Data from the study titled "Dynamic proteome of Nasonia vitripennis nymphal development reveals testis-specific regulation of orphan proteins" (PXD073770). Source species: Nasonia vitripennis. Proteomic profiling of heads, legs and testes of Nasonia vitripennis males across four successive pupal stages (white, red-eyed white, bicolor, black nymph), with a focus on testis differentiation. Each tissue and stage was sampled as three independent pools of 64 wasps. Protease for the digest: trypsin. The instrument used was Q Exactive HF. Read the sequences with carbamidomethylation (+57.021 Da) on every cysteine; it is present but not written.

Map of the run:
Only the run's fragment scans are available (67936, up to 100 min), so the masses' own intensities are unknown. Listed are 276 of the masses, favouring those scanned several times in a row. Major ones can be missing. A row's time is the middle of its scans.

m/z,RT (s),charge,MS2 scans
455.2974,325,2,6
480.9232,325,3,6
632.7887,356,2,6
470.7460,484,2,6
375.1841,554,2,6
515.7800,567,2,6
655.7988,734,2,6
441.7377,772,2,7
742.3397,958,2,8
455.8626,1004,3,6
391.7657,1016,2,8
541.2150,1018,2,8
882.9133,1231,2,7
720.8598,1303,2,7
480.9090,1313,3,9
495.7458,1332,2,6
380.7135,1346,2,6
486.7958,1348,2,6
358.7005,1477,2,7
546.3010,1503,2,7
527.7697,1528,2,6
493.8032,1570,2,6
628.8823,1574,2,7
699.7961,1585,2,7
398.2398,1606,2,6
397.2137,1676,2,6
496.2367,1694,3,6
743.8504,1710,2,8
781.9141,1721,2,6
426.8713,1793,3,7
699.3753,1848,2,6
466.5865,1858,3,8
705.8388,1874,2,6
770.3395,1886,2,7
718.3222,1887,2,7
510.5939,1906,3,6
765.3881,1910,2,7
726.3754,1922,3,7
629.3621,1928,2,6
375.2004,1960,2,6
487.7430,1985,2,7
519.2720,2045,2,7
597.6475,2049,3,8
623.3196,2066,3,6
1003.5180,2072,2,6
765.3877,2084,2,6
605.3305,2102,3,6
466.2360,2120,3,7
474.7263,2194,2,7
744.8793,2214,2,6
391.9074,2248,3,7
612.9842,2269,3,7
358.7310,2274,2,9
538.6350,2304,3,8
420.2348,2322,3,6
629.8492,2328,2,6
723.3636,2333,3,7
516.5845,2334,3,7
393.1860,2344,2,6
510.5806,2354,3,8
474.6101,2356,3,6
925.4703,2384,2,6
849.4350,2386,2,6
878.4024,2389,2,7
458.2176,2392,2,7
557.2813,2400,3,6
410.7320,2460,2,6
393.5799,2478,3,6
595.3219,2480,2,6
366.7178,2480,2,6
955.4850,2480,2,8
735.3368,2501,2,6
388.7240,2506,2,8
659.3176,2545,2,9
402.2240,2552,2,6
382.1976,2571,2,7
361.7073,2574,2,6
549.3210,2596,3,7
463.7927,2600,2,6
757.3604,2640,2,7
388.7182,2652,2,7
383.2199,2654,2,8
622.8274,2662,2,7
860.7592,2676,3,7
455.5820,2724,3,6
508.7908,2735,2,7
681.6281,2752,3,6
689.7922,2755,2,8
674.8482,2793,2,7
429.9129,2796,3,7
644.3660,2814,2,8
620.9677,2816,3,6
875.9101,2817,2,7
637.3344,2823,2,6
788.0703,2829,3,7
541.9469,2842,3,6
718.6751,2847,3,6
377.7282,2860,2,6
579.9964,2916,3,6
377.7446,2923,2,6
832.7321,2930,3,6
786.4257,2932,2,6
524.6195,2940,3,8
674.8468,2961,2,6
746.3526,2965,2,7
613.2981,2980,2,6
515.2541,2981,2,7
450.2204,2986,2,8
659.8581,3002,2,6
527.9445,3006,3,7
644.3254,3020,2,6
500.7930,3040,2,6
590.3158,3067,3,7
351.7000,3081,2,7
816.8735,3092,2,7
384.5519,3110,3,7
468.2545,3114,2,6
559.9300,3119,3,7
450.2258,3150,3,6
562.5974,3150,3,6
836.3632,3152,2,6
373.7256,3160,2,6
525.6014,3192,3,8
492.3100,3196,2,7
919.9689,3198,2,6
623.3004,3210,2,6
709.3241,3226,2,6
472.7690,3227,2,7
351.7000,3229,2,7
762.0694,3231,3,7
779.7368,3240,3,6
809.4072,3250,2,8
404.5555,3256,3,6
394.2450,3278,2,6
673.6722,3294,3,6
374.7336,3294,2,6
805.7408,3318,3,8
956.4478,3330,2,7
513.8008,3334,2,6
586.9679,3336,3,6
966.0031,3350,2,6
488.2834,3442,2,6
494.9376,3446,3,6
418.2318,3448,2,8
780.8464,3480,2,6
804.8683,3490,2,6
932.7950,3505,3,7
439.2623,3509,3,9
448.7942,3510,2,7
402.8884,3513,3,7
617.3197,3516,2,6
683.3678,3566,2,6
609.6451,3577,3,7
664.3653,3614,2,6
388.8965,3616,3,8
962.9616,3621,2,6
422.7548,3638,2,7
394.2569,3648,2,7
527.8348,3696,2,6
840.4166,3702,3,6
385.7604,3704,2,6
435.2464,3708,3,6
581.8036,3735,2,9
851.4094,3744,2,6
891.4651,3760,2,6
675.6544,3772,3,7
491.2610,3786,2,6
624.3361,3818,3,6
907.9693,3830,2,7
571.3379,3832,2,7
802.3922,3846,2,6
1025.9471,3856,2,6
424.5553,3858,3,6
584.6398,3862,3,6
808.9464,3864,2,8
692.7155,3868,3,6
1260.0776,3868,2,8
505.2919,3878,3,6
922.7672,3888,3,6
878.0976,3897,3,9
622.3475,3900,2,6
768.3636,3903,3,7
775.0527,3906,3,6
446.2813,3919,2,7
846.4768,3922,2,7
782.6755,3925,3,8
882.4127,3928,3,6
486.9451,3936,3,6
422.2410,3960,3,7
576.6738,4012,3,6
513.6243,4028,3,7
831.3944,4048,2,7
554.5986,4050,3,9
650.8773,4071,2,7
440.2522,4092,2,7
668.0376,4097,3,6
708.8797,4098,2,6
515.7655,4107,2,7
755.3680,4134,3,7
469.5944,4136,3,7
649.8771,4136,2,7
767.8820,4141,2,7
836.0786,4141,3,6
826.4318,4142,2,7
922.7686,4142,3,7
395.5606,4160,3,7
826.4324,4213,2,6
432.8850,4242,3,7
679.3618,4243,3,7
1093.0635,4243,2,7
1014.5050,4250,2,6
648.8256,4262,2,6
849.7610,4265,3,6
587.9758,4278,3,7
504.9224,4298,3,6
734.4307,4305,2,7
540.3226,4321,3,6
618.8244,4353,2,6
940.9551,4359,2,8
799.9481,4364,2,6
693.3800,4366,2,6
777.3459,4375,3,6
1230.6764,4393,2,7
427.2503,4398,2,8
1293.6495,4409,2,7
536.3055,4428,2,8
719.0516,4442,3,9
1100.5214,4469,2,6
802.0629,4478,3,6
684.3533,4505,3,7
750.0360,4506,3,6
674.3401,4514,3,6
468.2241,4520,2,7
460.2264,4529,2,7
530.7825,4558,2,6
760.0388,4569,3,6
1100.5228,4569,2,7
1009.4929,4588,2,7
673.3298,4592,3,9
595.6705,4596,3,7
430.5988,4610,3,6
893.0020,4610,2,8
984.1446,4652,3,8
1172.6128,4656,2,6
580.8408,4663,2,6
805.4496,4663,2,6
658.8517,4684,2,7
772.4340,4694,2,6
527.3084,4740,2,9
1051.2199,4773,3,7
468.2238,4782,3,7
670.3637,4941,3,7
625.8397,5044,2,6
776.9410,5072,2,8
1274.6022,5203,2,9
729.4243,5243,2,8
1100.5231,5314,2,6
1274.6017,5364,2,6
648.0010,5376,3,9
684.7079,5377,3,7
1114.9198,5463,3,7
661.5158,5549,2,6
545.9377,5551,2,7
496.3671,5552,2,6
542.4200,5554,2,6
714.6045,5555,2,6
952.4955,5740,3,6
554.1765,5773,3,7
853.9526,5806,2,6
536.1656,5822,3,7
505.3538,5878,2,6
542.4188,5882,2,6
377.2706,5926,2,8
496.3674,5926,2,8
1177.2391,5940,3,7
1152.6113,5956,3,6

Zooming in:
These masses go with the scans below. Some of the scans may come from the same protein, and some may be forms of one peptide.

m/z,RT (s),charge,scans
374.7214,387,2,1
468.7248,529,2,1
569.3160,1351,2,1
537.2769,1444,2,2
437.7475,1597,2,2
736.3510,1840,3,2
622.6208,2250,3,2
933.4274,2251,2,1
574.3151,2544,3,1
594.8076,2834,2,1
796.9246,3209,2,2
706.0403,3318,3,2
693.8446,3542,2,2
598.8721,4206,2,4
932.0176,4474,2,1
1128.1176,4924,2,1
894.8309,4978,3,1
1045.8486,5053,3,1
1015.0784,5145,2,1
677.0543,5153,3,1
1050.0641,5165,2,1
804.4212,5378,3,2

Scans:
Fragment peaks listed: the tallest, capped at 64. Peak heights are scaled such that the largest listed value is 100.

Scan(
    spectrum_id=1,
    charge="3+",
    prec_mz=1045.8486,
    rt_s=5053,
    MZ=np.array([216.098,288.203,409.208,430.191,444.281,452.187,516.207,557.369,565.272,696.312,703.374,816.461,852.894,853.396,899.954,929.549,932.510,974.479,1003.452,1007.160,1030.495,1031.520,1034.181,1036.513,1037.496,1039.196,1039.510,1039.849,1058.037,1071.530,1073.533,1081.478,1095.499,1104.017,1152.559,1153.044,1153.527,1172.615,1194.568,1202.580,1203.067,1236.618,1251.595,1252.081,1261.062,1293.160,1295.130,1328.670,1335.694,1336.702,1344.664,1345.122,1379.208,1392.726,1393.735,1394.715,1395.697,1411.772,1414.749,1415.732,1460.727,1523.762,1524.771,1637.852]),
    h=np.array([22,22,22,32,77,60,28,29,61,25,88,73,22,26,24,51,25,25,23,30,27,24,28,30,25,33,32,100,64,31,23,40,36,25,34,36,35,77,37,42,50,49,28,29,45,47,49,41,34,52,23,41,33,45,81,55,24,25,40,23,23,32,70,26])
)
Interpreted peaks:
y7 703.374
y8 +L 816.461
y9 +I 929.549
y11 +QD 1172.615
y13 +EI 1414.749
y19^2 1058.037
y22^2 +ELD 1236.618
y23^2 +I 1293.160
y24^2 +A 1328.670
y25^2 +T 1379.208
y26^2 +Y 1460.727
b2 +QS 216.098
b19^2 1104.017
b15-NH3^2 852.894
b18-H2O^2 1037.496
b19-NH3^2 1095.499
p-H2O^3 1039.849
b15-NH3^2 13C 853.396
ID: QSYTAIELDKRDDADEIQDILGEITGAR
Confidence in the match: probable, 90%
Not ruled out: none close
Protein: Glutaredoxin-2, mitochondrial (A0A7M7Q1I6)

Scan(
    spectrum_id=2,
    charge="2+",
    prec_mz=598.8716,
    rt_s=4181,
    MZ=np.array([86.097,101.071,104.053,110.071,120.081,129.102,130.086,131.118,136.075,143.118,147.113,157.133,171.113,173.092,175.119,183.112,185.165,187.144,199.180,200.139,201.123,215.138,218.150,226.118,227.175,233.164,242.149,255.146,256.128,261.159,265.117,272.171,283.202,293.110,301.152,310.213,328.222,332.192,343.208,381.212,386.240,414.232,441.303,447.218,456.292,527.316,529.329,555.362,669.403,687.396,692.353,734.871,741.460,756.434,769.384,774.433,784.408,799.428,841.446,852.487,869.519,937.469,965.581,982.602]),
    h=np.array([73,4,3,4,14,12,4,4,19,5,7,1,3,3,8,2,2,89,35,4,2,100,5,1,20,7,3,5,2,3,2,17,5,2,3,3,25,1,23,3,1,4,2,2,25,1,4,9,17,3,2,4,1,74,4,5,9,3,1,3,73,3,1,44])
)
Interpreted peaks:
y1 +R 175.119
y2 +P 272.171
y3 +A 343.208
y4 +I 456.292
y5 +V 555.362
y6 +N 669.403
y7 +S 756.434
y8 +L 869.519
y9 +I 982.602
b2 +TL 215.138
b3 +I 328.222
b4 +L 441.303
y2-NH3 255.146
y8-NH3 852.487
y9-NH3 965.581
b3-H2O 310.213
a2 187.144
internal-LS-H2O 183.112
internal-LI-CO 199.180
internal-LS 201.123
internal-LI 227.175
internal-SNV 301.152
internal-LSNV 414.232
immonium L/I 86.097
ID: TLILSNVIAPR
Confidence in the match: secure, 99%
Not ruled out: none close
Protein: Staphylococcal nuclease domain-containing protein 1 (A0A7M7H6T8)

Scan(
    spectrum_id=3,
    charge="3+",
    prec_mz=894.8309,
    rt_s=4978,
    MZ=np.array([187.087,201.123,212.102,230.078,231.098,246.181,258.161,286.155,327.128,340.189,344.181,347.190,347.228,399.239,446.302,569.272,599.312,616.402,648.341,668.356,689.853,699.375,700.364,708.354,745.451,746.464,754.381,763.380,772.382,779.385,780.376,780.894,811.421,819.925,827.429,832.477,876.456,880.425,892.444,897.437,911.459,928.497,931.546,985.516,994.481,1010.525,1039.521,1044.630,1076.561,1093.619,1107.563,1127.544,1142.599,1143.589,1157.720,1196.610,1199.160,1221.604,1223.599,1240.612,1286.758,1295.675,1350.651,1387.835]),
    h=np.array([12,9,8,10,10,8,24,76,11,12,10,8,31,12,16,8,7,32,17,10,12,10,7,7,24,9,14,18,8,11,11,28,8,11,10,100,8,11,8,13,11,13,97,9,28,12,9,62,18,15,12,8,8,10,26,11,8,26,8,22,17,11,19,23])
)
Interpreted peaks:
y2 +VK 246.181
y3 +T 347.228
y4 +V 446.302
y6 +GL 616.402
y7 +E 745.451
y8 +S 832.477
y9 +V 931.546
y10 +L 1044.630
y11 +L 1157.720
y12 +E 1286.758
y23^2 1199.160
b2 +VW 286.155
b3 +L 399.239
b6 +GKD 699.375
b7 +Q 827.429
b8 +T 928.497
b9 +G 985.516
b11 +PN 1196.610
b12 +V 1295.675
b12^2 648.341
b14^2 +TE 763.380
b15^2 +L 819.925
b16^2 +L 876.456
b8-NH3 911.459
b13-H2O^2 689.853
b14-H2O^2 754.381
b15-NH3^2 811.421
a2 258.161
internal-VT 201.123
internal-PN 212.102
internal-TE 231.098
internal-TEL 344.181
ID: VWLGKDQTGPNVTELLVSEGLVTVK
Confidence in the match: secure, 99%
Not ruled out: none close
Protein: Staphylococcal nuclease domain-containing protein 1 (A0A7M7H6T8)
Likely also present: DNPLENLNTAFDVAEK/2 at m/z 895.43, with b2 230.078, b3 327.128, y3 347.190, y6 708.354, y9 994.481, y10 1107.563, y11 1221.604, y12 1350.651

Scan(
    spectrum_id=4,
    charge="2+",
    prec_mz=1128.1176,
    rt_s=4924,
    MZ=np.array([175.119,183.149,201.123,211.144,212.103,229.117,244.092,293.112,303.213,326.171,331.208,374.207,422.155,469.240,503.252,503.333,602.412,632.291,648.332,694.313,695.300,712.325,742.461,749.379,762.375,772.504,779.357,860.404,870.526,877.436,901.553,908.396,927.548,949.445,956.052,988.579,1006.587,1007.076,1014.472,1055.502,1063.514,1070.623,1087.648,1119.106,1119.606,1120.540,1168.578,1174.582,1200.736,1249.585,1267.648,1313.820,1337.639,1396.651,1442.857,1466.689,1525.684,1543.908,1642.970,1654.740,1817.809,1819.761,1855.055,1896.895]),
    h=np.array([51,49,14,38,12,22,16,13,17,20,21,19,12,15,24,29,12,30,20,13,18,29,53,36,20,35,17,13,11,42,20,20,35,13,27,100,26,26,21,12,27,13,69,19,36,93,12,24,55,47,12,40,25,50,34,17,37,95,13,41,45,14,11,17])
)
Interpreted peaks:
y1 +R 175.119
y2 +K 303.213
y4 +TV 503.333
y7 +GLV 772.504
y8 +E 901.553
y9 +S 988.579
y10 +V 1087.648
y11 +L 1200.736
y12 +L 1313.820
y13 +E 1442.857
y14 +T 1543.908
y15 +V 1642.970
y17^2 +PN 927.548
y18^2 +G 956.052
y19^2 +T 1006.587
y20^2 +Q 1070.623
b2 +DQ 244.092
b7 712.325
b10 +TEL 1055.502
b11 +L 1168.578
b12 +V 1267.648
b7-H2O 694.313
b7-NH3 695.300
b13-NH3 1337.639
b14-NH3 1466.689
p-H2O^2 1119.106
p-NH3^2 1119.606
internal-VT 201.123
internal-PN 212.103
ID: DQTGPNVTELLVSEGLVTVKR
Confidence in the match: secure, 99%
Not ruled out: none close
Protein: Staphylococcal nuclease domain-containing protein 1 (A0A7M7H6T8)

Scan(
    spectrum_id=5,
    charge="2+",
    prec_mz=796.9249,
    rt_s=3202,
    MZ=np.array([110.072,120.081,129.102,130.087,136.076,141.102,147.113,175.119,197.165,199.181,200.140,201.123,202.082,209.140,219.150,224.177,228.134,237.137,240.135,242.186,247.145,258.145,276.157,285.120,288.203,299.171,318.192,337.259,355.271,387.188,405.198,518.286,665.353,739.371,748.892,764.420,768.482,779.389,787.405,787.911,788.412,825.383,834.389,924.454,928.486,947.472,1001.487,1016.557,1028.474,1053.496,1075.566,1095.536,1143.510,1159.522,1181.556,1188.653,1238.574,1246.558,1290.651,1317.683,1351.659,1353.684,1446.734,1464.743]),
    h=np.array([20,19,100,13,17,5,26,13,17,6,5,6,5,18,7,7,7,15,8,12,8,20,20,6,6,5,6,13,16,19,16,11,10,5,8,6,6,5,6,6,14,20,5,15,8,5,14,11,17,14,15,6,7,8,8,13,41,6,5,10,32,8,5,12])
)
Interpreted peaks:
y1 +K 147.113
y2 +E 276.157
y3 +E 405.198
y4 +I 518.286
y5 +F 665.353
y6 +C 825.383
y7 +V 924.454
y8 +E 1053.496
y9 +Q 1181.556
y10 +G 1238.574
y11 +I 1351.659
y12 +L 1464.743
b2 +KL 242.186
b3 +I 355.271
b8 928.486
b9 +F 1075.566
b10 +I 1188.653
b11 +E 1317.683
b12 +E 1446.734
y1-H2O 129.102
y1-NH3 130.087
y2-H2O 258.145
y3-H2O 387.188
b2-H2O 224.177
b3-H2O 337.259
p-H2O^2 787.911
p-NH3^2 788.412
internal-IGQ 299.171
immonium F 120.081
ID: KLIGQEVCFIEEK
Confidence in the match: secure, 99%
Not ruled out: none close
Protein: Staphylococcal nuclease domain-containing protein 1 (A0A7M7H6T8)

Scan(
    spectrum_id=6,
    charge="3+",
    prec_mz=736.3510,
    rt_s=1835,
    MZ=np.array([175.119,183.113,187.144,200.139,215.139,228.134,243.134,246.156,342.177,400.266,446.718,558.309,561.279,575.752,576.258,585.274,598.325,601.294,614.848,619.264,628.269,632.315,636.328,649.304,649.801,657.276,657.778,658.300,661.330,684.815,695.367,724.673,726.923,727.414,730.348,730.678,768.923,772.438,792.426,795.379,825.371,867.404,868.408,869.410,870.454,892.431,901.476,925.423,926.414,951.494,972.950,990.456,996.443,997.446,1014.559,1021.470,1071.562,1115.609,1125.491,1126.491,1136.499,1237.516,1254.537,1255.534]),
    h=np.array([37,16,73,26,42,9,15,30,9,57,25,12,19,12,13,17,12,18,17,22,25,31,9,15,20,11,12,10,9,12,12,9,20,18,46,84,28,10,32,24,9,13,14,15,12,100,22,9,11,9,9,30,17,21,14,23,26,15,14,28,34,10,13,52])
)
Interpreted peaks:
y1 +R 175.119
y2 +A 246.156
y4 +WE 561.279
y5 +A 632.315
y6 +Y 795.379
y7 +P 892.431
y7^2 446.718
y8 +E 1021.470
y9 +D 1136.499
y14^2 869.410
y16^2 +NQ 990.456
b2 +QV 228.134
b3 +N 342.177
b5 +QK 598.325
b7-NH3 825.371
b8-NH3 926.414
b10-NH3^2 585.274
b11-H2O^2 649.304
b11-NH3^2 649.801
a2 200.139
p-H2O^3 730.348
p-NH3^3 730.678
ID: QVNQKDETKDEPYAWEAR
Confidence in the match: secure, 99%
Not ruled out: none close
Protein: Staphylococcal nuclease domain-containing protein 1 (A0A7M7H6T8)

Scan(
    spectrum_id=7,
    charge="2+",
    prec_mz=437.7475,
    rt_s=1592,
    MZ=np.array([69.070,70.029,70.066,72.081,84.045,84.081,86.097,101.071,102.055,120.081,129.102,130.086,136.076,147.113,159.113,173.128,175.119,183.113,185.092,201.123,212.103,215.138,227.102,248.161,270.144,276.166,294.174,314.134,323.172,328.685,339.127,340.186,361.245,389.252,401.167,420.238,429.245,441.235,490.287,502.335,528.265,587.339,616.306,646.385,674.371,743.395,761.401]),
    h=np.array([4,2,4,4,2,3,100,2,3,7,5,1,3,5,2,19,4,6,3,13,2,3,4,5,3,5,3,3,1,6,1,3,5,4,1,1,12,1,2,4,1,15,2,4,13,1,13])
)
Interpreted peaks:
y1 +K 147.113
y2 +T 248.161
y3 +L 361.245
y4 +E 490.287
y5 +P 587.339
y5^2 294.174
y6 +S 674.371
y7 +S 761.401
b2 +IS 201.123
y1-H2O 129.102
y1-NH3 130.086
y6-H2O^2 328.685
y7-H2O 743.395
b2-H2O 183.113
b3-H2O 270.144
a2 173.128
internal-SP 185.092
internal-LT 215.138
internal-PE 227.102
internal-SPE 314.134
internal-PEL 340.186
internal-SSPE 401.167
internal-PELT 441.235
immonium P 70.066
immonium E-H2O 84.045
immonium K-NH3 84.081
immonium L/I 86.097
immonium E 102.055
ID: ISSPELTK
Confidence in the match: secure, 99%
Not ruled out: none close
Protein: Staphylococcal nuclease domain-containing protein 1 (A0A7M7H6T8)

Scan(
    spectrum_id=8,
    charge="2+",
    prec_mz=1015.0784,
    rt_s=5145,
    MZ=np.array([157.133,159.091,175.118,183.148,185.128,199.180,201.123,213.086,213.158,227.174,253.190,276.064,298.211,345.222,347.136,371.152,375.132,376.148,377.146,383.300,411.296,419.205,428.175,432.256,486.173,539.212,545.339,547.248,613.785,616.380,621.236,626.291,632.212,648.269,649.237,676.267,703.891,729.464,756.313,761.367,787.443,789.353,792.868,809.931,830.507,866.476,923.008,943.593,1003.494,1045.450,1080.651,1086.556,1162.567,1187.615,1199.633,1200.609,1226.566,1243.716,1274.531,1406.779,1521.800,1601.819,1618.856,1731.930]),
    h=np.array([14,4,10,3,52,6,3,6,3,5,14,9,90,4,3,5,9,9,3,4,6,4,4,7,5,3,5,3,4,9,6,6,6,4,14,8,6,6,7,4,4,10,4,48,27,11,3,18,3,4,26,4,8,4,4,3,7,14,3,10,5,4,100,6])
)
Interpreted peaks:
y1 +R 175.118
y3 +GI 345.222
y4 +S 432.256
y5 +I 545.339
y6 +A 616.380
y7 +L 729.464
y8 +T 830.507
y9 +I 943.593
y10 +H 1080.651
y11 +Y 1243.716
y12 +Y 1406.779
y12^2 703.891
y13 +D 1521.800
y14 +P 1618.856
y14^2 809.931
y15 +L 1731.930
y15^2 866.476
y16^2 +L 923.008
b2 +AL 185.128
b3 +L 298.211
b4 +L 411.296
b9 1086.556
b10 +I 1199.633
y14-NH3 1601.819
a2 157.133
a4 383.300
internal-LL-CO 199.180
internal-IS 201.123
internal-PD 213.086
internal-LL 227.174
internal-PDY 376.148
internal-PDYY 539.212
internal-PDYYH 676.267
internal-PDYYHI 789.353
ID: ALLLPDYYHITLAISGIR
Confidence in the match: secure, 99%
Not ruled out: none close
Protein: Staphylococcal nuclease domain-containing protein 1 (A0A7M7H6T8)

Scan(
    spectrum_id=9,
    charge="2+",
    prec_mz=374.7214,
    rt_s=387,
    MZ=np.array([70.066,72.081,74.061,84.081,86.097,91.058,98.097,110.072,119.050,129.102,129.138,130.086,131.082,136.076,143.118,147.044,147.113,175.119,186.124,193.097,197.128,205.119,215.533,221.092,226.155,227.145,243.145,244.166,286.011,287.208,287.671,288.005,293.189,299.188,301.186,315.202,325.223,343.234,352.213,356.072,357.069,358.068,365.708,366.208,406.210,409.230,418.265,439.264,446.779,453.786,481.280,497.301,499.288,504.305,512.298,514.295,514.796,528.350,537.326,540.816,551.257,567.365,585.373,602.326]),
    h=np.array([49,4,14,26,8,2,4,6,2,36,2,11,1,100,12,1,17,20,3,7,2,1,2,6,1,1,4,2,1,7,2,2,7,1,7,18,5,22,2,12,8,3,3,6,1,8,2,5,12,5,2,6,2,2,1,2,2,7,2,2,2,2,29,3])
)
Interpreted peaks:
y1 +K 147.113
y3 +PV 343.234
y5 +GK 528.350
y6 +G 585.373
y6^2 293.189
b2 +YG 221.092
b4 +GK 406.210
b6 +PV 602.326
y1-H2O 129.102
y1-NH3 130.086
y3-H2O 325.223
a2 193.097
p-NH3^2 366.208
internal-GK 186.124
internal-PV 197.128
internal-KP 226.155
internal-GGK 243.145
immonium P 70.066
immonium V 72.081
immonium K-NH3 84.081
immonium Y 136.076
ID: YGGKPVK
Confidence in the match: probable, 85%
Not ruled out: none close
Protein: Staphylococcal nuclease domain-containing protein 1 (A0A7M7H6T8)

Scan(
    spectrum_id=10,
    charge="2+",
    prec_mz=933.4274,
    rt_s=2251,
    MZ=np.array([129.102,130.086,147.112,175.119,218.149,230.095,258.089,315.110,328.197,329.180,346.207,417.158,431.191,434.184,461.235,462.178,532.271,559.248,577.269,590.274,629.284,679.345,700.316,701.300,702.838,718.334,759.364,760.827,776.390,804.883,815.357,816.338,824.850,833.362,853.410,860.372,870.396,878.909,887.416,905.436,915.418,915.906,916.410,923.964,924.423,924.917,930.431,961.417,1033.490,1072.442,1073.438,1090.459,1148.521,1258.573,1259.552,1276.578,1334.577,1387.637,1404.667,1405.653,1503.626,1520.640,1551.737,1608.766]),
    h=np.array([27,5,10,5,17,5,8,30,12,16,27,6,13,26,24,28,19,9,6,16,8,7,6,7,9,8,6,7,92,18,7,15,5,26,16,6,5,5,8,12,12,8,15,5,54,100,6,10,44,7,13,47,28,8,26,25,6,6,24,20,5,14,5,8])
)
Interpreted peaks:
y1 +K 147.112
y2 +A 218.149
y3 +Q 346.207
y4 +D 461.235
y5 +A 532.271
y6 +F 679.345
y7 +P 776.390
y8 +E 905.436
y10 +GA 1033.490
y11 +D 1148.521
y12 +Q 1276.578
y13 +K 1404.667
y13^2 702.838
y14 +F 1551.737
y15 +G 1608.766
y15^2 804.883
y16^2 +P 853.410
b2 +CP 258.089
b3 +G 315.110
b4 +F 462.178
b5 +K 590.274
b6 +Q 718.334
b7 +D 833.362
b9 +GA 961.417
b10 +E 1090.459
b12 +PF 1334.577
b14 +AD 1520.640
b14^2 760.827
b15^2 +Q 824.850
b16^2 +A 860.372
y1-H2O 129.102
y1-NH3 130.086
y3-H2O 328.197
y3-NH3 329.180
y7-NH3 759.364
y8-H2O 887.416
y12-H2O 1258.573
y12-NH3 1259.552
b6-H2O 700.316
b6-NH3 701.300
b7-H2O 815.357
b7-NH3 816.338
b10-H2O 1072.442
b10-NH3 1073.438
b14-NH3 1503.626
a2 230.095
a4 434.184
p-H2O^2 924.423
p-NH3^2 924.917
internal-PFAD 431.191
internal-PFADQ 559.248
ID: CPGFKQDGAEPFADQAK
Confidence in the match: secure, 99%
Not ruled out: none close
Protein: Staphylococcal nuclease domain-containing protein 1 (A0A7M7H6T8)

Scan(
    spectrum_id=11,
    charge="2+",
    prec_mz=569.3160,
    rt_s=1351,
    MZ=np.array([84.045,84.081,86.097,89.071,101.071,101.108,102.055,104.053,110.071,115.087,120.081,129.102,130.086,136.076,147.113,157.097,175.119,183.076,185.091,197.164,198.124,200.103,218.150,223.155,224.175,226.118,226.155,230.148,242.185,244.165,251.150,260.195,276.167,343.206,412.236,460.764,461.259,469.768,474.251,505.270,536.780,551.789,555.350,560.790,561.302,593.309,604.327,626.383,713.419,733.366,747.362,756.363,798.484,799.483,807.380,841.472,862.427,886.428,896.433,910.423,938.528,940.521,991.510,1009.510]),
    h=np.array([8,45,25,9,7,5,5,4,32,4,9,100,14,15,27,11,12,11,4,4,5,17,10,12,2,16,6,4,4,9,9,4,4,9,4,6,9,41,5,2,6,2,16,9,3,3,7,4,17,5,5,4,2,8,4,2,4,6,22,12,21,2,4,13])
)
Interpreted peaks:
y1 +K 147.113
y2 +A 218.150
y6 604.327
y7 +E 733.366
y8 +Y 896.433
y9 +L 1009.510
y9^2 505.270
b2 +KL 242.185
b7 807.380
b9 +LA 991.510
y1-H2O 129.102
y1-NH3 130.086
b2-H2O 224.175
a1 101.108
p-NH3^2 560.790
immonium E-H2O 84.045
immonium K-NH3 84.081
immonium L/I 86.097
immonium E 102.055
immonium Y 136.076
ID: KLYESGELAK
Confidence in the match: probable, 90%
Not ruled out: none close
Protein: Glutaredoxin-2, mitochondrial (A0A7M7Q1I6)
Likely also present: AQPQSAPPTIK/2 at m/z 569.32, with b2 200.103, y2 260.195, y5 555.350, y6 626.383, y7 713.419, y8 841.472, y9 938.528

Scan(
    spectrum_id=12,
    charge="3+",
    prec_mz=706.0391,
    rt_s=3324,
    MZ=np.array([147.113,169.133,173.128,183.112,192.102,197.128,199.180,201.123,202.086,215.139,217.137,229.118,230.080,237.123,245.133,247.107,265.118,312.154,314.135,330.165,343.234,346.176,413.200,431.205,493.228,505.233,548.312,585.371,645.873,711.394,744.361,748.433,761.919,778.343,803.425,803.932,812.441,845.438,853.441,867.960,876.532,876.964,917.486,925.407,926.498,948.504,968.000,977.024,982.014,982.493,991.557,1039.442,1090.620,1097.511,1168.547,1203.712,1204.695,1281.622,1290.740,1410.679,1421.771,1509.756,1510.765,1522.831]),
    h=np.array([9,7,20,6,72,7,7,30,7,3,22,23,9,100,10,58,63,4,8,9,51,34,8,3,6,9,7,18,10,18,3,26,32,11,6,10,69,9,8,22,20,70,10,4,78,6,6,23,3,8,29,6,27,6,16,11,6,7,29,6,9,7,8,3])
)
Relative to scan 9, the neutral mass is about 1367.67 Da heavier. The peaks in common include scan 9's y1, y3 and y6. Shifted by that mass, divided by the ion's charge: scan 9's y6^2 to 977.024 (y18^2 here).
Interpreted peaks:
y1 +K 147.113
y3 +PV 343.234
y6 +GGK 585.371
y7 +Y 748.433
y8 +K 876.532
y9 +D 991.557
y10 +V 1090.620
y11 +L 1203.712
y12 +S 1290.740
y12^2 645.873
y13 +M 1421.771
y13^2 711.394
y14 +T 1522.831
y14^2 761.919
y15^2 +T 812.441
y16^2 +E 876.964
y17^2 +V 926.498
y18^2 +T 977.024
b2 +YT 265.118
b4 +VE 493.228
y15-NH3^2 803.932
y16-H2O^2 867.960
y17-H2O^2 917.486
b2-H2O 247.107
b3-H2O 346.176
a2 237.123
internal-PV-CO 169.133
internal-TV-CO 173.128
internal-TV-H2O 183.112
internal-PV 197.128
internal-TV 201.123
internal-VE 229.118
internal-TVE-H2O 312.154
internal-TVE 330.165
ID: YTVETTMSLVDKYGGKPVK
Confidence in the match: secure, 99%
Not ruled out: none close
Protein: Staphylococcal nuclease domain-containing protein 1 (A0A7M7H6T8)

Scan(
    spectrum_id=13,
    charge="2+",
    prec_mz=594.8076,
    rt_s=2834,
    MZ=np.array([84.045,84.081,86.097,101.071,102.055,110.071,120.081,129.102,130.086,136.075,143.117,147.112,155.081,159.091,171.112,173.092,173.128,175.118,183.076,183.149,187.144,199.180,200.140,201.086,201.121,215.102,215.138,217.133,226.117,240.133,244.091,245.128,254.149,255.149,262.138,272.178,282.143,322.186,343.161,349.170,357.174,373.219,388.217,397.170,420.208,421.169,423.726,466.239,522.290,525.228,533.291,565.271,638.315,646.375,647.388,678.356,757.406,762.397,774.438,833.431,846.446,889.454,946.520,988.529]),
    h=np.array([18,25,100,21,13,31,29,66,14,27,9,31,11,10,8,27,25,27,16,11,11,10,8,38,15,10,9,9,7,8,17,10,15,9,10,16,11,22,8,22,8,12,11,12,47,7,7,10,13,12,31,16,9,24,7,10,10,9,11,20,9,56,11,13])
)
Interpreted peaks:
y1 +K 147.112
y2 +D 262.138
y3 +S 349.170
y4 +A 420.208
y5 +I 533.291
y6 +L 646.375
y7 +Q 774.438
y8 +D 889.454
y9 +V 988.529
b2 +EA 201.086
y1-H2O 129.102
y1-NH3 130.086
y7-NH3 757.406
b2-H2O 183.076
b3-H2O 282.143
b4-H2O 397.170
b5-H2O 525.228
b6-H2O 638.315
a1 102.055
a2 173.092
internal-AV-CO 143.117
internal-AV 171.112
internal-VD 215.102
internal-DQ 244.091
internal-VDQ 343.161
internal-DQL 357.174
immonium E-H2O 84.045
immonium K-NH3 84.081
immonium L/I 86.097
immonium Q 101.071
ID: EAVDQLIASDK
Confidence in the match: secure, 99%
Not ruled out: none close
Protein: Glutaredoxin-2, mitochondrial (A0A7M7Q1I6)

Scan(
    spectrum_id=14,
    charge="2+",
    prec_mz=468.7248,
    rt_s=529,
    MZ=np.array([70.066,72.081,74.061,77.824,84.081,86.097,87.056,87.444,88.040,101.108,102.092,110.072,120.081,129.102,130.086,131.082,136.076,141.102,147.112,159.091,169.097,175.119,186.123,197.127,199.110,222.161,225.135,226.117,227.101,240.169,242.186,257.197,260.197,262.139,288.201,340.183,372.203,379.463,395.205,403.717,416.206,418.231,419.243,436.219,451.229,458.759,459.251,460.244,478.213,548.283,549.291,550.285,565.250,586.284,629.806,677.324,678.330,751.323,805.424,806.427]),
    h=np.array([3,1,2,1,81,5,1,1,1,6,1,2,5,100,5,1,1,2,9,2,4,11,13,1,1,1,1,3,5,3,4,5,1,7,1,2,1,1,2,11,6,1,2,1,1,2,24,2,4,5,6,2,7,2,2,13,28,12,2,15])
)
Interpreted peaks:
y1 +K 147.112
y2 +D 262.139
y4 +SE 478.213
y5 +S 565.250
y6 +W 751.323
b2 +GK 186.123
b3 +W 372.203
y1-H2O 129.102
y1-NH3 130.086
b2-NH3 169.097
immonium K-NH3 84.081
immonium D 88.040
immonium K 101.108
immonium W 159.091
ID: GKWSSEDK
Confidence in the match: probable, 90%
Not ruled out: none close
Protein: Staphylococcal nuclease domain-containing protein 1 (A0A7M7H6T8)
Likely also present: KKEEMLR/2 at m/z 467.26, with y1 175.119, b2 257.197, y2 288.201, y3 419.243, y4 548.283, y5 677.324, y6 805.424

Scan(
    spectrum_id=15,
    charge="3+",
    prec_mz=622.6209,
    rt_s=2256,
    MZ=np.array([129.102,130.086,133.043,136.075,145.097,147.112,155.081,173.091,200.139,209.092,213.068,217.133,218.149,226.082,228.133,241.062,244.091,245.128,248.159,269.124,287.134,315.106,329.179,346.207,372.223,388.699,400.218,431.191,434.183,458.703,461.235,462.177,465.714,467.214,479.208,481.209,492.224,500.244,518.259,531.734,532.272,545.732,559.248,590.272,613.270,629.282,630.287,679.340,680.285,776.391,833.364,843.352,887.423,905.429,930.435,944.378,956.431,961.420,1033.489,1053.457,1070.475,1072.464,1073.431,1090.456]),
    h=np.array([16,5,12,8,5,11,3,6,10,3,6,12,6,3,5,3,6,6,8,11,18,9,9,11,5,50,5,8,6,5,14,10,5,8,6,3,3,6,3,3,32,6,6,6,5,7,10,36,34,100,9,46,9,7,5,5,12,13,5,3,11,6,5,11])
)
Same neutral mass as scan 10, in a different charge state and at about the same time. The peaks in common include that scan's y2, y3, y4, y5, y6, y7, y8 and y10.
Interpreted peaks:
y1 +K 147.112
y2 +A 218.149
y3 +Q 346.207
y4 +D 461.235
y5 +A 532.272
y6 +F 679.340
y7 +P 776.391
y7^2 388.699
y8 +E 905.429
y10 +GA 1033.489
b3 +CPG 315.106
b4 +F 462.177
b5 +K 590.272
b7 +QD 833.364
b9 +GA 961.420
b9^2 481.209
b10 +E 1090.456
b10^2 545.732
y1-H2O 129.102
y1-NH3 130.086
y2-H2O 200.139
y3-NH3 329.179
y8-H2O 887.423
y12-NH3^2 630.287
b9-NH3 944.378
b10-NH3 1073.431
a1 133.043
a4 434.183
internal-PG 155.081
internal-PF-CO 217.133
internal-QD 244.091
internal-PF 245.128
internal-PFAD 431.191
internal-PFADQ 559.248
ID: CPGFKQDGAEPFADQAK
Confidence in the match: secure, 99%
Not ruled out: none close
Protein: Staphylococcal nuclease domain-containing protein 1 (A0A7M7H6T8)

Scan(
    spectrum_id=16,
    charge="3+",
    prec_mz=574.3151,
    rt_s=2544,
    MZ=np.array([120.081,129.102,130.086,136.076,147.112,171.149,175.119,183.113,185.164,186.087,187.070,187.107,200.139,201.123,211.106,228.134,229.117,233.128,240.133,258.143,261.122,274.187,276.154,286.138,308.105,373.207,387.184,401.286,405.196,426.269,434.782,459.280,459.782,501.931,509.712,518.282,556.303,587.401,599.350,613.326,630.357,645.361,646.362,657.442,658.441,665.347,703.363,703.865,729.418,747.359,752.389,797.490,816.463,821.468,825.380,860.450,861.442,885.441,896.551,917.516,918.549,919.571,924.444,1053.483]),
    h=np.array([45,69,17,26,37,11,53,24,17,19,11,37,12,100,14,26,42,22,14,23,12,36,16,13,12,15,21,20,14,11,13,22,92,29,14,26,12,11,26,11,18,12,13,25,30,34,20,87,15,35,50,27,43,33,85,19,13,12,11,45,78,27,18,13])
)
Relative to scan 5, the neutral mass is about 128.09 Da heavier. Shared peaks include that scan's y1, y2, y3, y4, y5, y6, y7 and y8.
Interpreted peaks:
y1 +K 147.112
y2 +E 276.154
y3 +E 405.196
y4 +I 518.282
y5 +F 665.347
y6 +C 825.380
y7 +V 924.444
y8 +E 1053.483
b2^2 +KK 129.102
b7 797.490
b8 +V 896.551
y1-NH3 130.086
y2-H2O 258.143
y3-H2O 387.184
immonium F 120.081
ID: KKLIGQEVCFIEEK
Confidence in the match: secure, 99%
Not ruled out: none close
Protein: Staphylococcal nuclease domain-containing protein 1 (A0A7M7H6T8)

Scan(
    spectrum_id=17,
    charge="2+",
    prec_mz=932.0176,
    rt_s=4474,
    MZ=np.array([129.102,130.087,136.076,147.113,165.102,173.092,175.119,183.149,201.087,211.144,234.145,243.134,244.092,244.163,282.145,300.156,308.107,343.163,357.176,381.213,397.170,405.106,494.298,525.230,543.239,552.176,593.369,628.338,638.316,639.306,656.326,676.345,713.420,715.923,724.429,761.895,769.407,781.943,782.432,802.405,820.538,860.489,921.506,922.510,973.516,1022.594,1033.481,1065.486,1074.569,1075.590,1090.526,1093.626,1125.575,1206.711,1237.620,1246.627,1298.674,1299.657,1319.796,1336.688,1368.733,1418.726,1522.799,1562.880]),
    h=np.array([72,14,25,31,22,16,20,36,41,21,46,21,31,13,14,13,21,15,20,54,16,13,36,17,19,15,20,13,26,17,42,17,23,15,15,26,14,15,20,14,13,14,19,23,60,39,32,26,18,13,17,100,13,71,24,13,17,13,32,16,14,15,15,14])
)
Interpreted peaks:
y1 +K 147.113
y2 +S 234.145
y3 +F 381.213
y4 +I 494.298
y5 +V 593.369
y7 +KV 820.538
y9 +SD 1022.594
y10 +A 1093.626
y11 +I 1206.711
y12 +L 1319.796
y13^2 +Q 724.429
y14 +D 1562.880
y14^2 781.943
b2 +EA 201.087
b3 +V 300.156
b5 +DQ 543.239
b6 +L 656.326
b7 +I 769.407
b13 1368.733
y1-H2O 129.102
y1-NH3 130.087
y13-NH3^2 715.923
b3-H2O 282.145
b4-H2O 397.170
b5-H2O 525.230
b6-H2O 638.316
b6-NH3 639.306
a2 173.092
p-H2O^2 922.510
internal-DQ 244.092
internal-VDQ 343.163
internal-DQL 357.176
ID: EAVDQLIASDKVVIFSK selected as M+1
Confidence in the match: secure, 99%
Not ruled out: none close
Protein: Glutaredoxin-2, mitochondrial (A0A7M7Q1I6)

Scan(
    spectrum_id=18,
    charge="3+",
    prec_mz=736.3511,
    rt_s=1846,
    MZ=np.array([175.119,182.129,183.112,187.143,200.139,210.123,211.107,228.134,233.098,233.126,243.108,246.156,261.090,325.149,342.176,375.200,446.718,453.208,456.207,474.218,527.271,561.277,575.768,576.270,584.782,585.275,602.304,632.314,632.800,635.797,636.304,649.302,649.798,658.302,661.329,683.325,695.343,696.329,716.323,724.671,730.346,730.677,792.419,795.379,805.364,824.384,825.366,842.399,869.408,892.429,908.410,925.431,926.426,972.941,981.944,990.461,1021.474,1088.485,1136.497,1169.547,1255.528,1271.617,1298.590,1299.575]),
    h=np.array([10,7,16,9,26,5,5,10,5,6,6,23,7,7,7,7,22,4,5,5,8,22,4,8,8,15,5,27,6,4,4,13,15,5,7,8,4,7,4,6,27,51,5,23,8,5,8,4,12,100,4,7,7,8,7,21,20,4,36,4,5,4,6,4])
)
The same precursor as scan 6 and at about the same time. Recurring here: that scan's y5, y6, y7, y7^2, y8, y9, y14^2 and y16^2.
Interpreted peaks:
y1 +R 175.119
y2 +A 246.156
y3 +E 375.200
y4 +W 561.277
y5 +A 632.314
y6 +Y 795.379
y7 +P 892.429
y7^2 446.718
y8 +E 1021.474
y9 +D 1136.497
y10^2 +K 632.800
y11^2 +T 683.325
y13^2 +DE 805.364
y14^2 +K 869.408
y16^2 +NQ 990.461
b2 +QV 228.134
b3 +N 342.176
b7 842.399
y16-NH3^2 981.944
b2-H2O 210.123
b2-NH3 211.107
b3-NH3 325.149
b4-NH3 453.208
b6-H2O 695.343
b6-NH3 696.329
b7-H2O 824.384
b7-NH3 825.366
b8-H2O 925.431
b8-NH3 926.426
b9-H2O^2 527.271
b10-NH3 1169.547
b10-H2O^2 584.782
b10-NH3^2 585.275
b11-NH3 1298.590
b11-H2O^2 649.302
b11-NH3^2 649.798
b15-NH3^2 908.410
b16-NH3^2 972.941
a2 200.139
p-H2O^3 730.346
p-NH3^3 730.677
internal-NQ 243.108
internal-KDET 474.218
ID: QVNQKDETKDEPYAWEAR
Confidence in the match: secure, 99%
Not ruled out: none close
Protein: Staphylococcal nuclease domain-containing protein 1 (A0A7M7H6T8)

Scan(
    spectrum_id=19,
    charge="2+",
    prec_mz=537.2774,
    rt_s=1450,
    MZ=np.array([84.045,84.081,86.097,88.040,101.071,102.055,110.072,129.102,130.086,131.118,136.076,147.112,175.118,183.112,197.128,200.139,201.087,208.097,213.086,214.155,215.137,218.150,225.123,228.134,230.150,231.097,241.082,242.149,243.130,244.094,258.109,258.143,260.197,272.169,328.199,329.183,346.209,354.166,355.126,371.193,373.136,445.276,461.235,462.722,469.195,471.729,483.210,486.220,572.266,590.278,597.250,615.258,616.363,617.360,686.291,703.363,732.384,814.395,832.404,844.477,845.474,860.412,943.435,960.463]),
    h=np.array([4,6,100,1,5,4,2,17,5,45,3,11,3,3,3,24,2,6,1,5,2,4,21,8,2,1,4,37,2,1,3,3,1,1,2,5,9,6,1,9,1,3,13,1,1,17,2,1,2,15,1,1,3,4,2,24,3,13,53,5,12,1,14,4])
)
Interpreted peaks:
y1 +K 147.112
y2 +A 218.150
y3 +Q 346.209
y4 +D 461.235
y5 +E 590.278
y6 +L 703.363
y7 +E 832.404
y8 +Q 960.463
b2 +LQ 242.149
b3 +E 371.193
y1-H2O 129.102
y1-NH3 130.086
y2-H2O 200.139
y3-H2O 328.199
y3-NH3 329.183
y5-H2O 572.266
y7-H2O 814.395
y8-NH3 943.435
y8-H2O^2 471.729
b2-NH3 225.123
b3-NH3 354.166
a2 214.155
internal-DQ 244.094
internal-QE 258.109
internal-EDQ-H2O 355.126
internal-EDQ 373.136
internal-LEDQ 486.220
immonium E-H2O 84.045
immonium K-NH3 84.081
immonium L/I 86.097
immonium D 88.040
immonium Q 101.071
immonium E 102.055
ID: LQELEDQAK
Confidence in the match: secure, 99%
Not ruled out: none close
Protein: Staphylococcal nuclease domain-containing protein 1 (A0A7M7H6T8)

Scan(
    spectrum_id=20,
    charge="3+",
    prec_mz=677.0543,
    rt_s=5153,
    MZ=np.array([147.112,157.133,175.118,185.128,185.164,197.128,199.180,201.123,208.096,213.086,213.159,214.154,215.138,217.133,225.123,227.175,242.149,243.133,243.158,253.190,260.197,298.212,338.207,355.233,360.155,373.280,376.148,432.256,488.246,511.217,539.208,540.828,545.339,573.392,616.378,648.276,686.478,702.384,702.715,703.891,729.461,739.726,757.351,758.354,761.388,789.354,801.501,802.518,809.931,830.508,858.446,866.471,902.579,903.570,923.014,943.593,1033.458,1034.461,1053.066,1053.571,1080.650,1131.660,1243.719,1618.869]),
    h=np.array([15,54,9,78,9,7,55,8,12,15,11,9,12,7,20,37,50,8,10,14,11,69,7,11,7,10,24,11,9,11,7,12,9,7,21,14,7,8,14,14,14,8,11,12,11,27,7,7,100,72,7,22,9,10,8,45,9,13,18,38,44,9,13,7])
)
The same neutral mass as scan 8, in a different charge state and at about the same time. Shared peaks include scan 8's y9, y10, y11, y12^2, y14, y14^2, y15^2 and y16^2.
Interpreted peaks:
y1 +R 175.118
y4 +SGI 432.256
y5 +I 545.339
y6 +A 616.378
y7 +L 729.461
y8 +T 830.508
y9 +I 943.593
y10 +H 1080.650
y10^2 540.828
y11 +Y 1243.719
y12^2 +Y 703.891
y14 +PD 1618.869
y14^2 809.931
y15^2 +L 866.471
y16^2 +L 923.014
b2 +AL 185.128
b3 +L 298.212
a2 157.133
internal-IT-H2O 197.128
internal-LL-CO 199.180
internal-IS 201.123
internal-PD 213.086
internal-IT 215.138
internal-LL 227.175
internal-PDY 376.148
internal-PDYY 539.208
internal-PDYYHI 789.354
ID: ALLLPDYYHITLAISGIR
Confidence in the match: secure, 99%
Not ruled out: none close
Protein: Staphylococcal nuclease domain-containing protein 1 (A0A7M7H6T8)

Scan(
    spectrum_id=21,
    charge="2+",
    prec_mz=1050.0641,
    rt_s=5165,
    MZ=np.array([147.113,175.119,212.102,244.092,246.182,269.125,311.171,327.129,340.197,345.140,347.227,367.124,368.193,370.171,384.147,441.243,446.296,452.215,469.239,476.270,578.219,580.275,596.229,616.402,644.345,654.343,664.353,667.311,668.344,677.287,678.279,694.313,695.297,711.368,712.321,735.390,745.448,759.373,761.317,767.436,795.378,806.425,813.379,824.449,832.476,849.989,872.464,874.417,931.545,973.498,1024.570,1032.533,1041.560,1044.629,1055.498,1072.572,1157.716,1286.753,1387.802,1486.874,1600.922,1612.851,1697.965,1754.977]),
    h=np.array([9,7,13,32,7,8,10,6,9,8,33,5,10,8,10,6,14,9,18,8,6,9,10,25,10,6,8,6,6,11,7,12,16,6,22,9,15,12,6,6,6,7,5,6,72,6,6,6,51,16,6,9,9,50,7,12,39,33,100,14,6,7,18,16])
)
Against scan 4, the neutral mass is about 156.11 Da lighter. The peaks in common include scan 4's b2, b7 and b10. Shifted by that mass: that scan's y4 to 347.227 (y3 here), y7 to 616.402 (y6 here), y8 to 745.448 (y7 here), y9 to 832.476 (y8 here), y10 to 931.545 (y9 here).
Interpreted peaks:
y1 +K 147.113
y2 +V 246.182
y3 +T 347.227
y4 +V 446.296
y6 +GL 616.402
y7 +E 745.448
y8 +S 832.476
y9 +V 931.545
y10 +L 1044.629
y11 +L 1157.716
y12 +E 1286.753
y13 +T 1387.802
y14 +V 1486.874
y15 +N 1600.922
y16 +P 1697.965
y17 +G 1754.977
b2 +DQ 244.092
b3 +T 345.140
b7 712.321
b8 +T 813.379
b10 +EL 1055.498
b3-H2O 327.129
b4-H2O 384.147
b6-NH3 596.229
b7-H2O 694.313
b7-NH3 695.297
internal-PN 212.102
internal-GPN 269.125
internal-PNV 311.171
internal-GPNV 368.193
internal-TGPN 370.171
internal-PNVTEL 654.343
ID: DQTGPNVTELLVSEGLVTVK
Confidence in the match: secure, 99%
Not ruled out: none close
Protein: Staphylococcal nuclease domain-containing protein 1 (A0A7M7H6T8)

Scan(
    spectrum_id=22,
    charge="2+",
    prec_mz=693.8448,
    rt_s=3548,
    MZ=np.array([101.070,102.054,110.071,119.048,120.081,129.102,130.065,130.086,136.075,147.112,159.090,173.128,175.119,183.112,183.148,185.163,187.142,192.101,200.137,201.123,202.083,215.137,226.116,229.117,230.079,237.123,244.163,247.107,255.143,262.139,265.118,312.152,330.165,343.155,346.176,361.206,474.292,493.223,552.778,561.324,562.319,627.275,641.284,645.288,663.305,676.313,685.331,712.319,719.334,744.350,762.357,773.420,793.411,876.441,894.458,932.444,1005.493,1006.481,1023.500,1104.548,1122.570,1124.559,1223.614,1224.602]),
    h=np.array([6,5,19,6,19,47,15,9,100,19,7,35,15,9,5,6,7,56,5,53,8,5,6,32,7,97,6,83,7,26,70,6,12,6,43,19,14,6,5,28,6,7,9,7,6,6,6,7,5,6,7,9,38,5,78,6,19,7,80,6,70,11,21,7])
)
Relative to scan 12, this peptide measures about 729.42 Da lighter. Recurring here: that scan's b2, b4 and y1. Moved by the same mass: scan 12's y9 to 262.139 (y2 here), y10 to 361.206 (y3 here), y11 to 474.292 (y4 here), y12 to 561.324 (y5 here), y14 to 793.411 (y7 here).
Interpreted peaks:
y1 +K 147.112
y2 +D 262.139
y3 +V 361.206
y4 +L 474.292
y5 +S 561.324
y7 +TM 793.411
y8 +T 894.458
y9 +E 1023.500
y10 +V 1122.570
y11 +T 1223.614
b2 +YT 265.118
b4 +VE 493.223
y1-H2O 129.102
y1-NH3 130.086
y8-H2O 876.441
y9-H2O 1005.493
y9-NH3 1006.481
y10-H2O 1104.548
y10-H2O^2 552.778
b2-H2O 247.107
b3-H2O 346.176
a2 237.123
p-NH3^2 685.331
internal-TV-CO 173.128
internal-TV-H2O 183.112
internal-TV 201.123
internal-VE 229.117
internal-TVE-H2O 312.152
internal-TVE 330.165
immonium E 102.054
immonium Y 136.075
ID: YTVETTMSLVDK
Confidence in the match: secure, 99%
Not ruled out: none close
Protein: Staphylococcal nuclease domain-containing protein 1 (A0A7M7H6T8)

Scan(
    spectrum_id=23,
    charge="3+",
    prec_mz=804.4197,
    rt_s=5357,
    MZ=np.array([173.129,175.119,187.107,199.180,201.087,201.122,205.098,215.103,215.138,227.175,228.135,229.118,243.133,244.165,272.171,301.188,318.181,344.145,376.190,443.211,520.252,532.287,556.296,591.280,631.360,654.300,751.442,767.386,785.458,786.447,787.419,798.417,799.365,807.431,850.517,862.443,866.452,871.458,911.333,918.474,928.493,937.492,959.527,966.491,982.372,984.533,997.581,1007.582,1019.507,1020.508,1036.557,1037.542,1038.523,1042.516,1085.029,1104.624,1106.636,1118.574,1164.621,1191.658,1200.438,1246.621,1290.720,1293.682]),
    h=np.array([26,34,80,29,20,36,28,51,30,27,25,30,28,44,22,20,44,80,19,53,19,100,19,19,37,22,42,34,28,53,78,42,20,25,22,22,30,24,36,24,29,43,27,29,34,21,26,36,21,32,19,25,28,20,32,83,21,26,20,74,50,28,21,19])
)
Interpreted peaks:
y2 +PK 244.165
y7 751.442
y8 +V 850.517
y9 +F 997.581
y15^2 807.431
y17^2 +LE 928.493
b2 +DV 215.103
b3 +E 344.145
b4 +V 443.211
b5 +I 556.296
b7 +LE 798.417
a2 187.107
ID: DVEVILESAN[Deamidated]NTQFVGSILHPK
Confidence in the match: outside chance, 35%
Not ruled out: DVEVILESANN[Deamidated]TQFVGSILHPK [outside chance, 30%]; DVEVILESANNTQFVGSILHPK selected as M+1 [outside chance, 10%]; DVEVILESANNTQ[Deamidated]FVGSILHPK [outside chance, 10%]
Protein: Staphylococcal nuclease domain-containing protein 1 (A0A7M7H6T8)

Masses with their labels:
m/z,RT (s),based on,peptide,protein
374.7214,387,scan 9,YGGKPVK,Staphylococcal nuclease domain-containing protein 1 (A0A7M7H6T8)
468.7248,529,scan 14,GKWSSEDK,Staphylococcal nuclease domain-containing protein 1 (A0A7M7H6T8)
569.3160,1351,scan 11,KLYESGELAK,"Glutaredoxin-2, mitochondrial (A0A7M7Q1I6)"
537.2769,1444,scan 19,LQELEDQAK,Staphylococcal nuclease domain-containing protein 1 (A0A7M7H6T8)
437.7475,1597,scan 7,ISSPELTK,Staphylococcal nuclease domain-containing protein 1 (A0A7M7H6T8)
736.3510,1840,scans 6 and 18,QVNQKDETKDEPYAWEAR,Staphylococcal nuclease domain-containing protein 1 (A0A7M7H6T8)
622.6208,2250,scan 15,CPGFKQDGAEPFADQAK,Staphylococcal nuclease domain-containing protein 1 (A0A7M7H6T8)
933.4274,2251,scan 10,CPGFKQDGAEPFADQAK,Staphylococcal nuclease domain-containing protein 1 (A0A7M7H6T8)
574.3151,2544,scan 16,KKLIGQEVCFIEEK,Staphylococcal nuclease domain-containing protein 1 (A0A7M7H6T8)
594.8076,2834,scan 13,EAVDQLIASDK,"Glutaredoxin-2, mitochondrial (A0A7M7Q1I6)"
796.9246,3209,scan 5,KLIGQEVCFIEEK,Staphylococcal nuclease domain-containing protein 1 (A0A7M7H6T8)
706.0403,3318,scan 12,YTVETTMSLVDKYGGKPVK,Staphylococcal nuclease domain-containing protein 1 (A0A7M7H6T8)
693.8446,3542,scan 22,YTVETTMSLVDK,Staphylococcal nuclease domain-containing protein 1 (A0A7M7H6T8)
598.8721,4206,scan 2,TLILSNVIAPR,Staphylococcal nuclease domain-containing protein 1 (A0A7M7H6T8)
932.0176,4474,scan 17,EAVDQLIASDKVVIFSK selected as M+1,"Glutaredoxin-2, mitochondrial (A0A7M7Q1I6)"
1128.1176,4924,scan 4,DQTGPNVTELLVSEGLVTVKR,Staphylococcal nuclease domain-containing protein 1 (A0A7M7H6T8)
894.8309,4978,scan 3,VWLGKDQTGPNVTELLVSEGLVTVK,Staphylococcal nuclease domain-containing protein 1 (A0A7M7H6T8)
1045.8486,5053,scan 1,QSYTAIELDKRDDADEIQDILGEITGAR,"Glutaredoxin-2, mitochondrial (A0A7M7Q1I6)"
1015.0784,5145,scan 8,ALLLPDYYHITLAISGIR,Staphylococcal nuclease domain-containing protein 1 (A0A7M7H6T8)
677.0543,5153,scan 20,ALLLPDYYHITLAISGIR,Staphylococcal nuclease domain-containing protein 1 (A0A7M7H6T8)
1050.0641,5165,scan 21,DQTGPNVTELLVSEGLVTVK,Staphylococcal nuclease domain-containing protein 1 (A0A7M7H6T8)
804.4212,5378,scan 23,DVEVILESAN[Deamidated]NTQFVGSILHPK (modification uncertain),Staphylococcal nuclease domain-containing protein 1 (A0A7M7H6T8)

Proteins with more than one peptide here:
- Scans 1, 11, 13 and 17: 4 peptides of Glutaredoxin-2, mitochondrial (A0A7M7Q1I6). These scans cover residues 59-75, 93-120 and 140-149 of its 151 residues.
- Scans 2, 3, 4, 5, 6, 7, 8, 9, 10, 12, 14, 15, 16, 18, 19, 20, 21, 22 and 23: 16 peptides of Staphylococcal nuclease domain-containing protein 1 (A0A7M7H6T8). These scans cover residues 52-62, 67-84, 89-102, 113-138, 142-158, 163-170, 179-197, 211-245 and 256-277 of its 905 residues.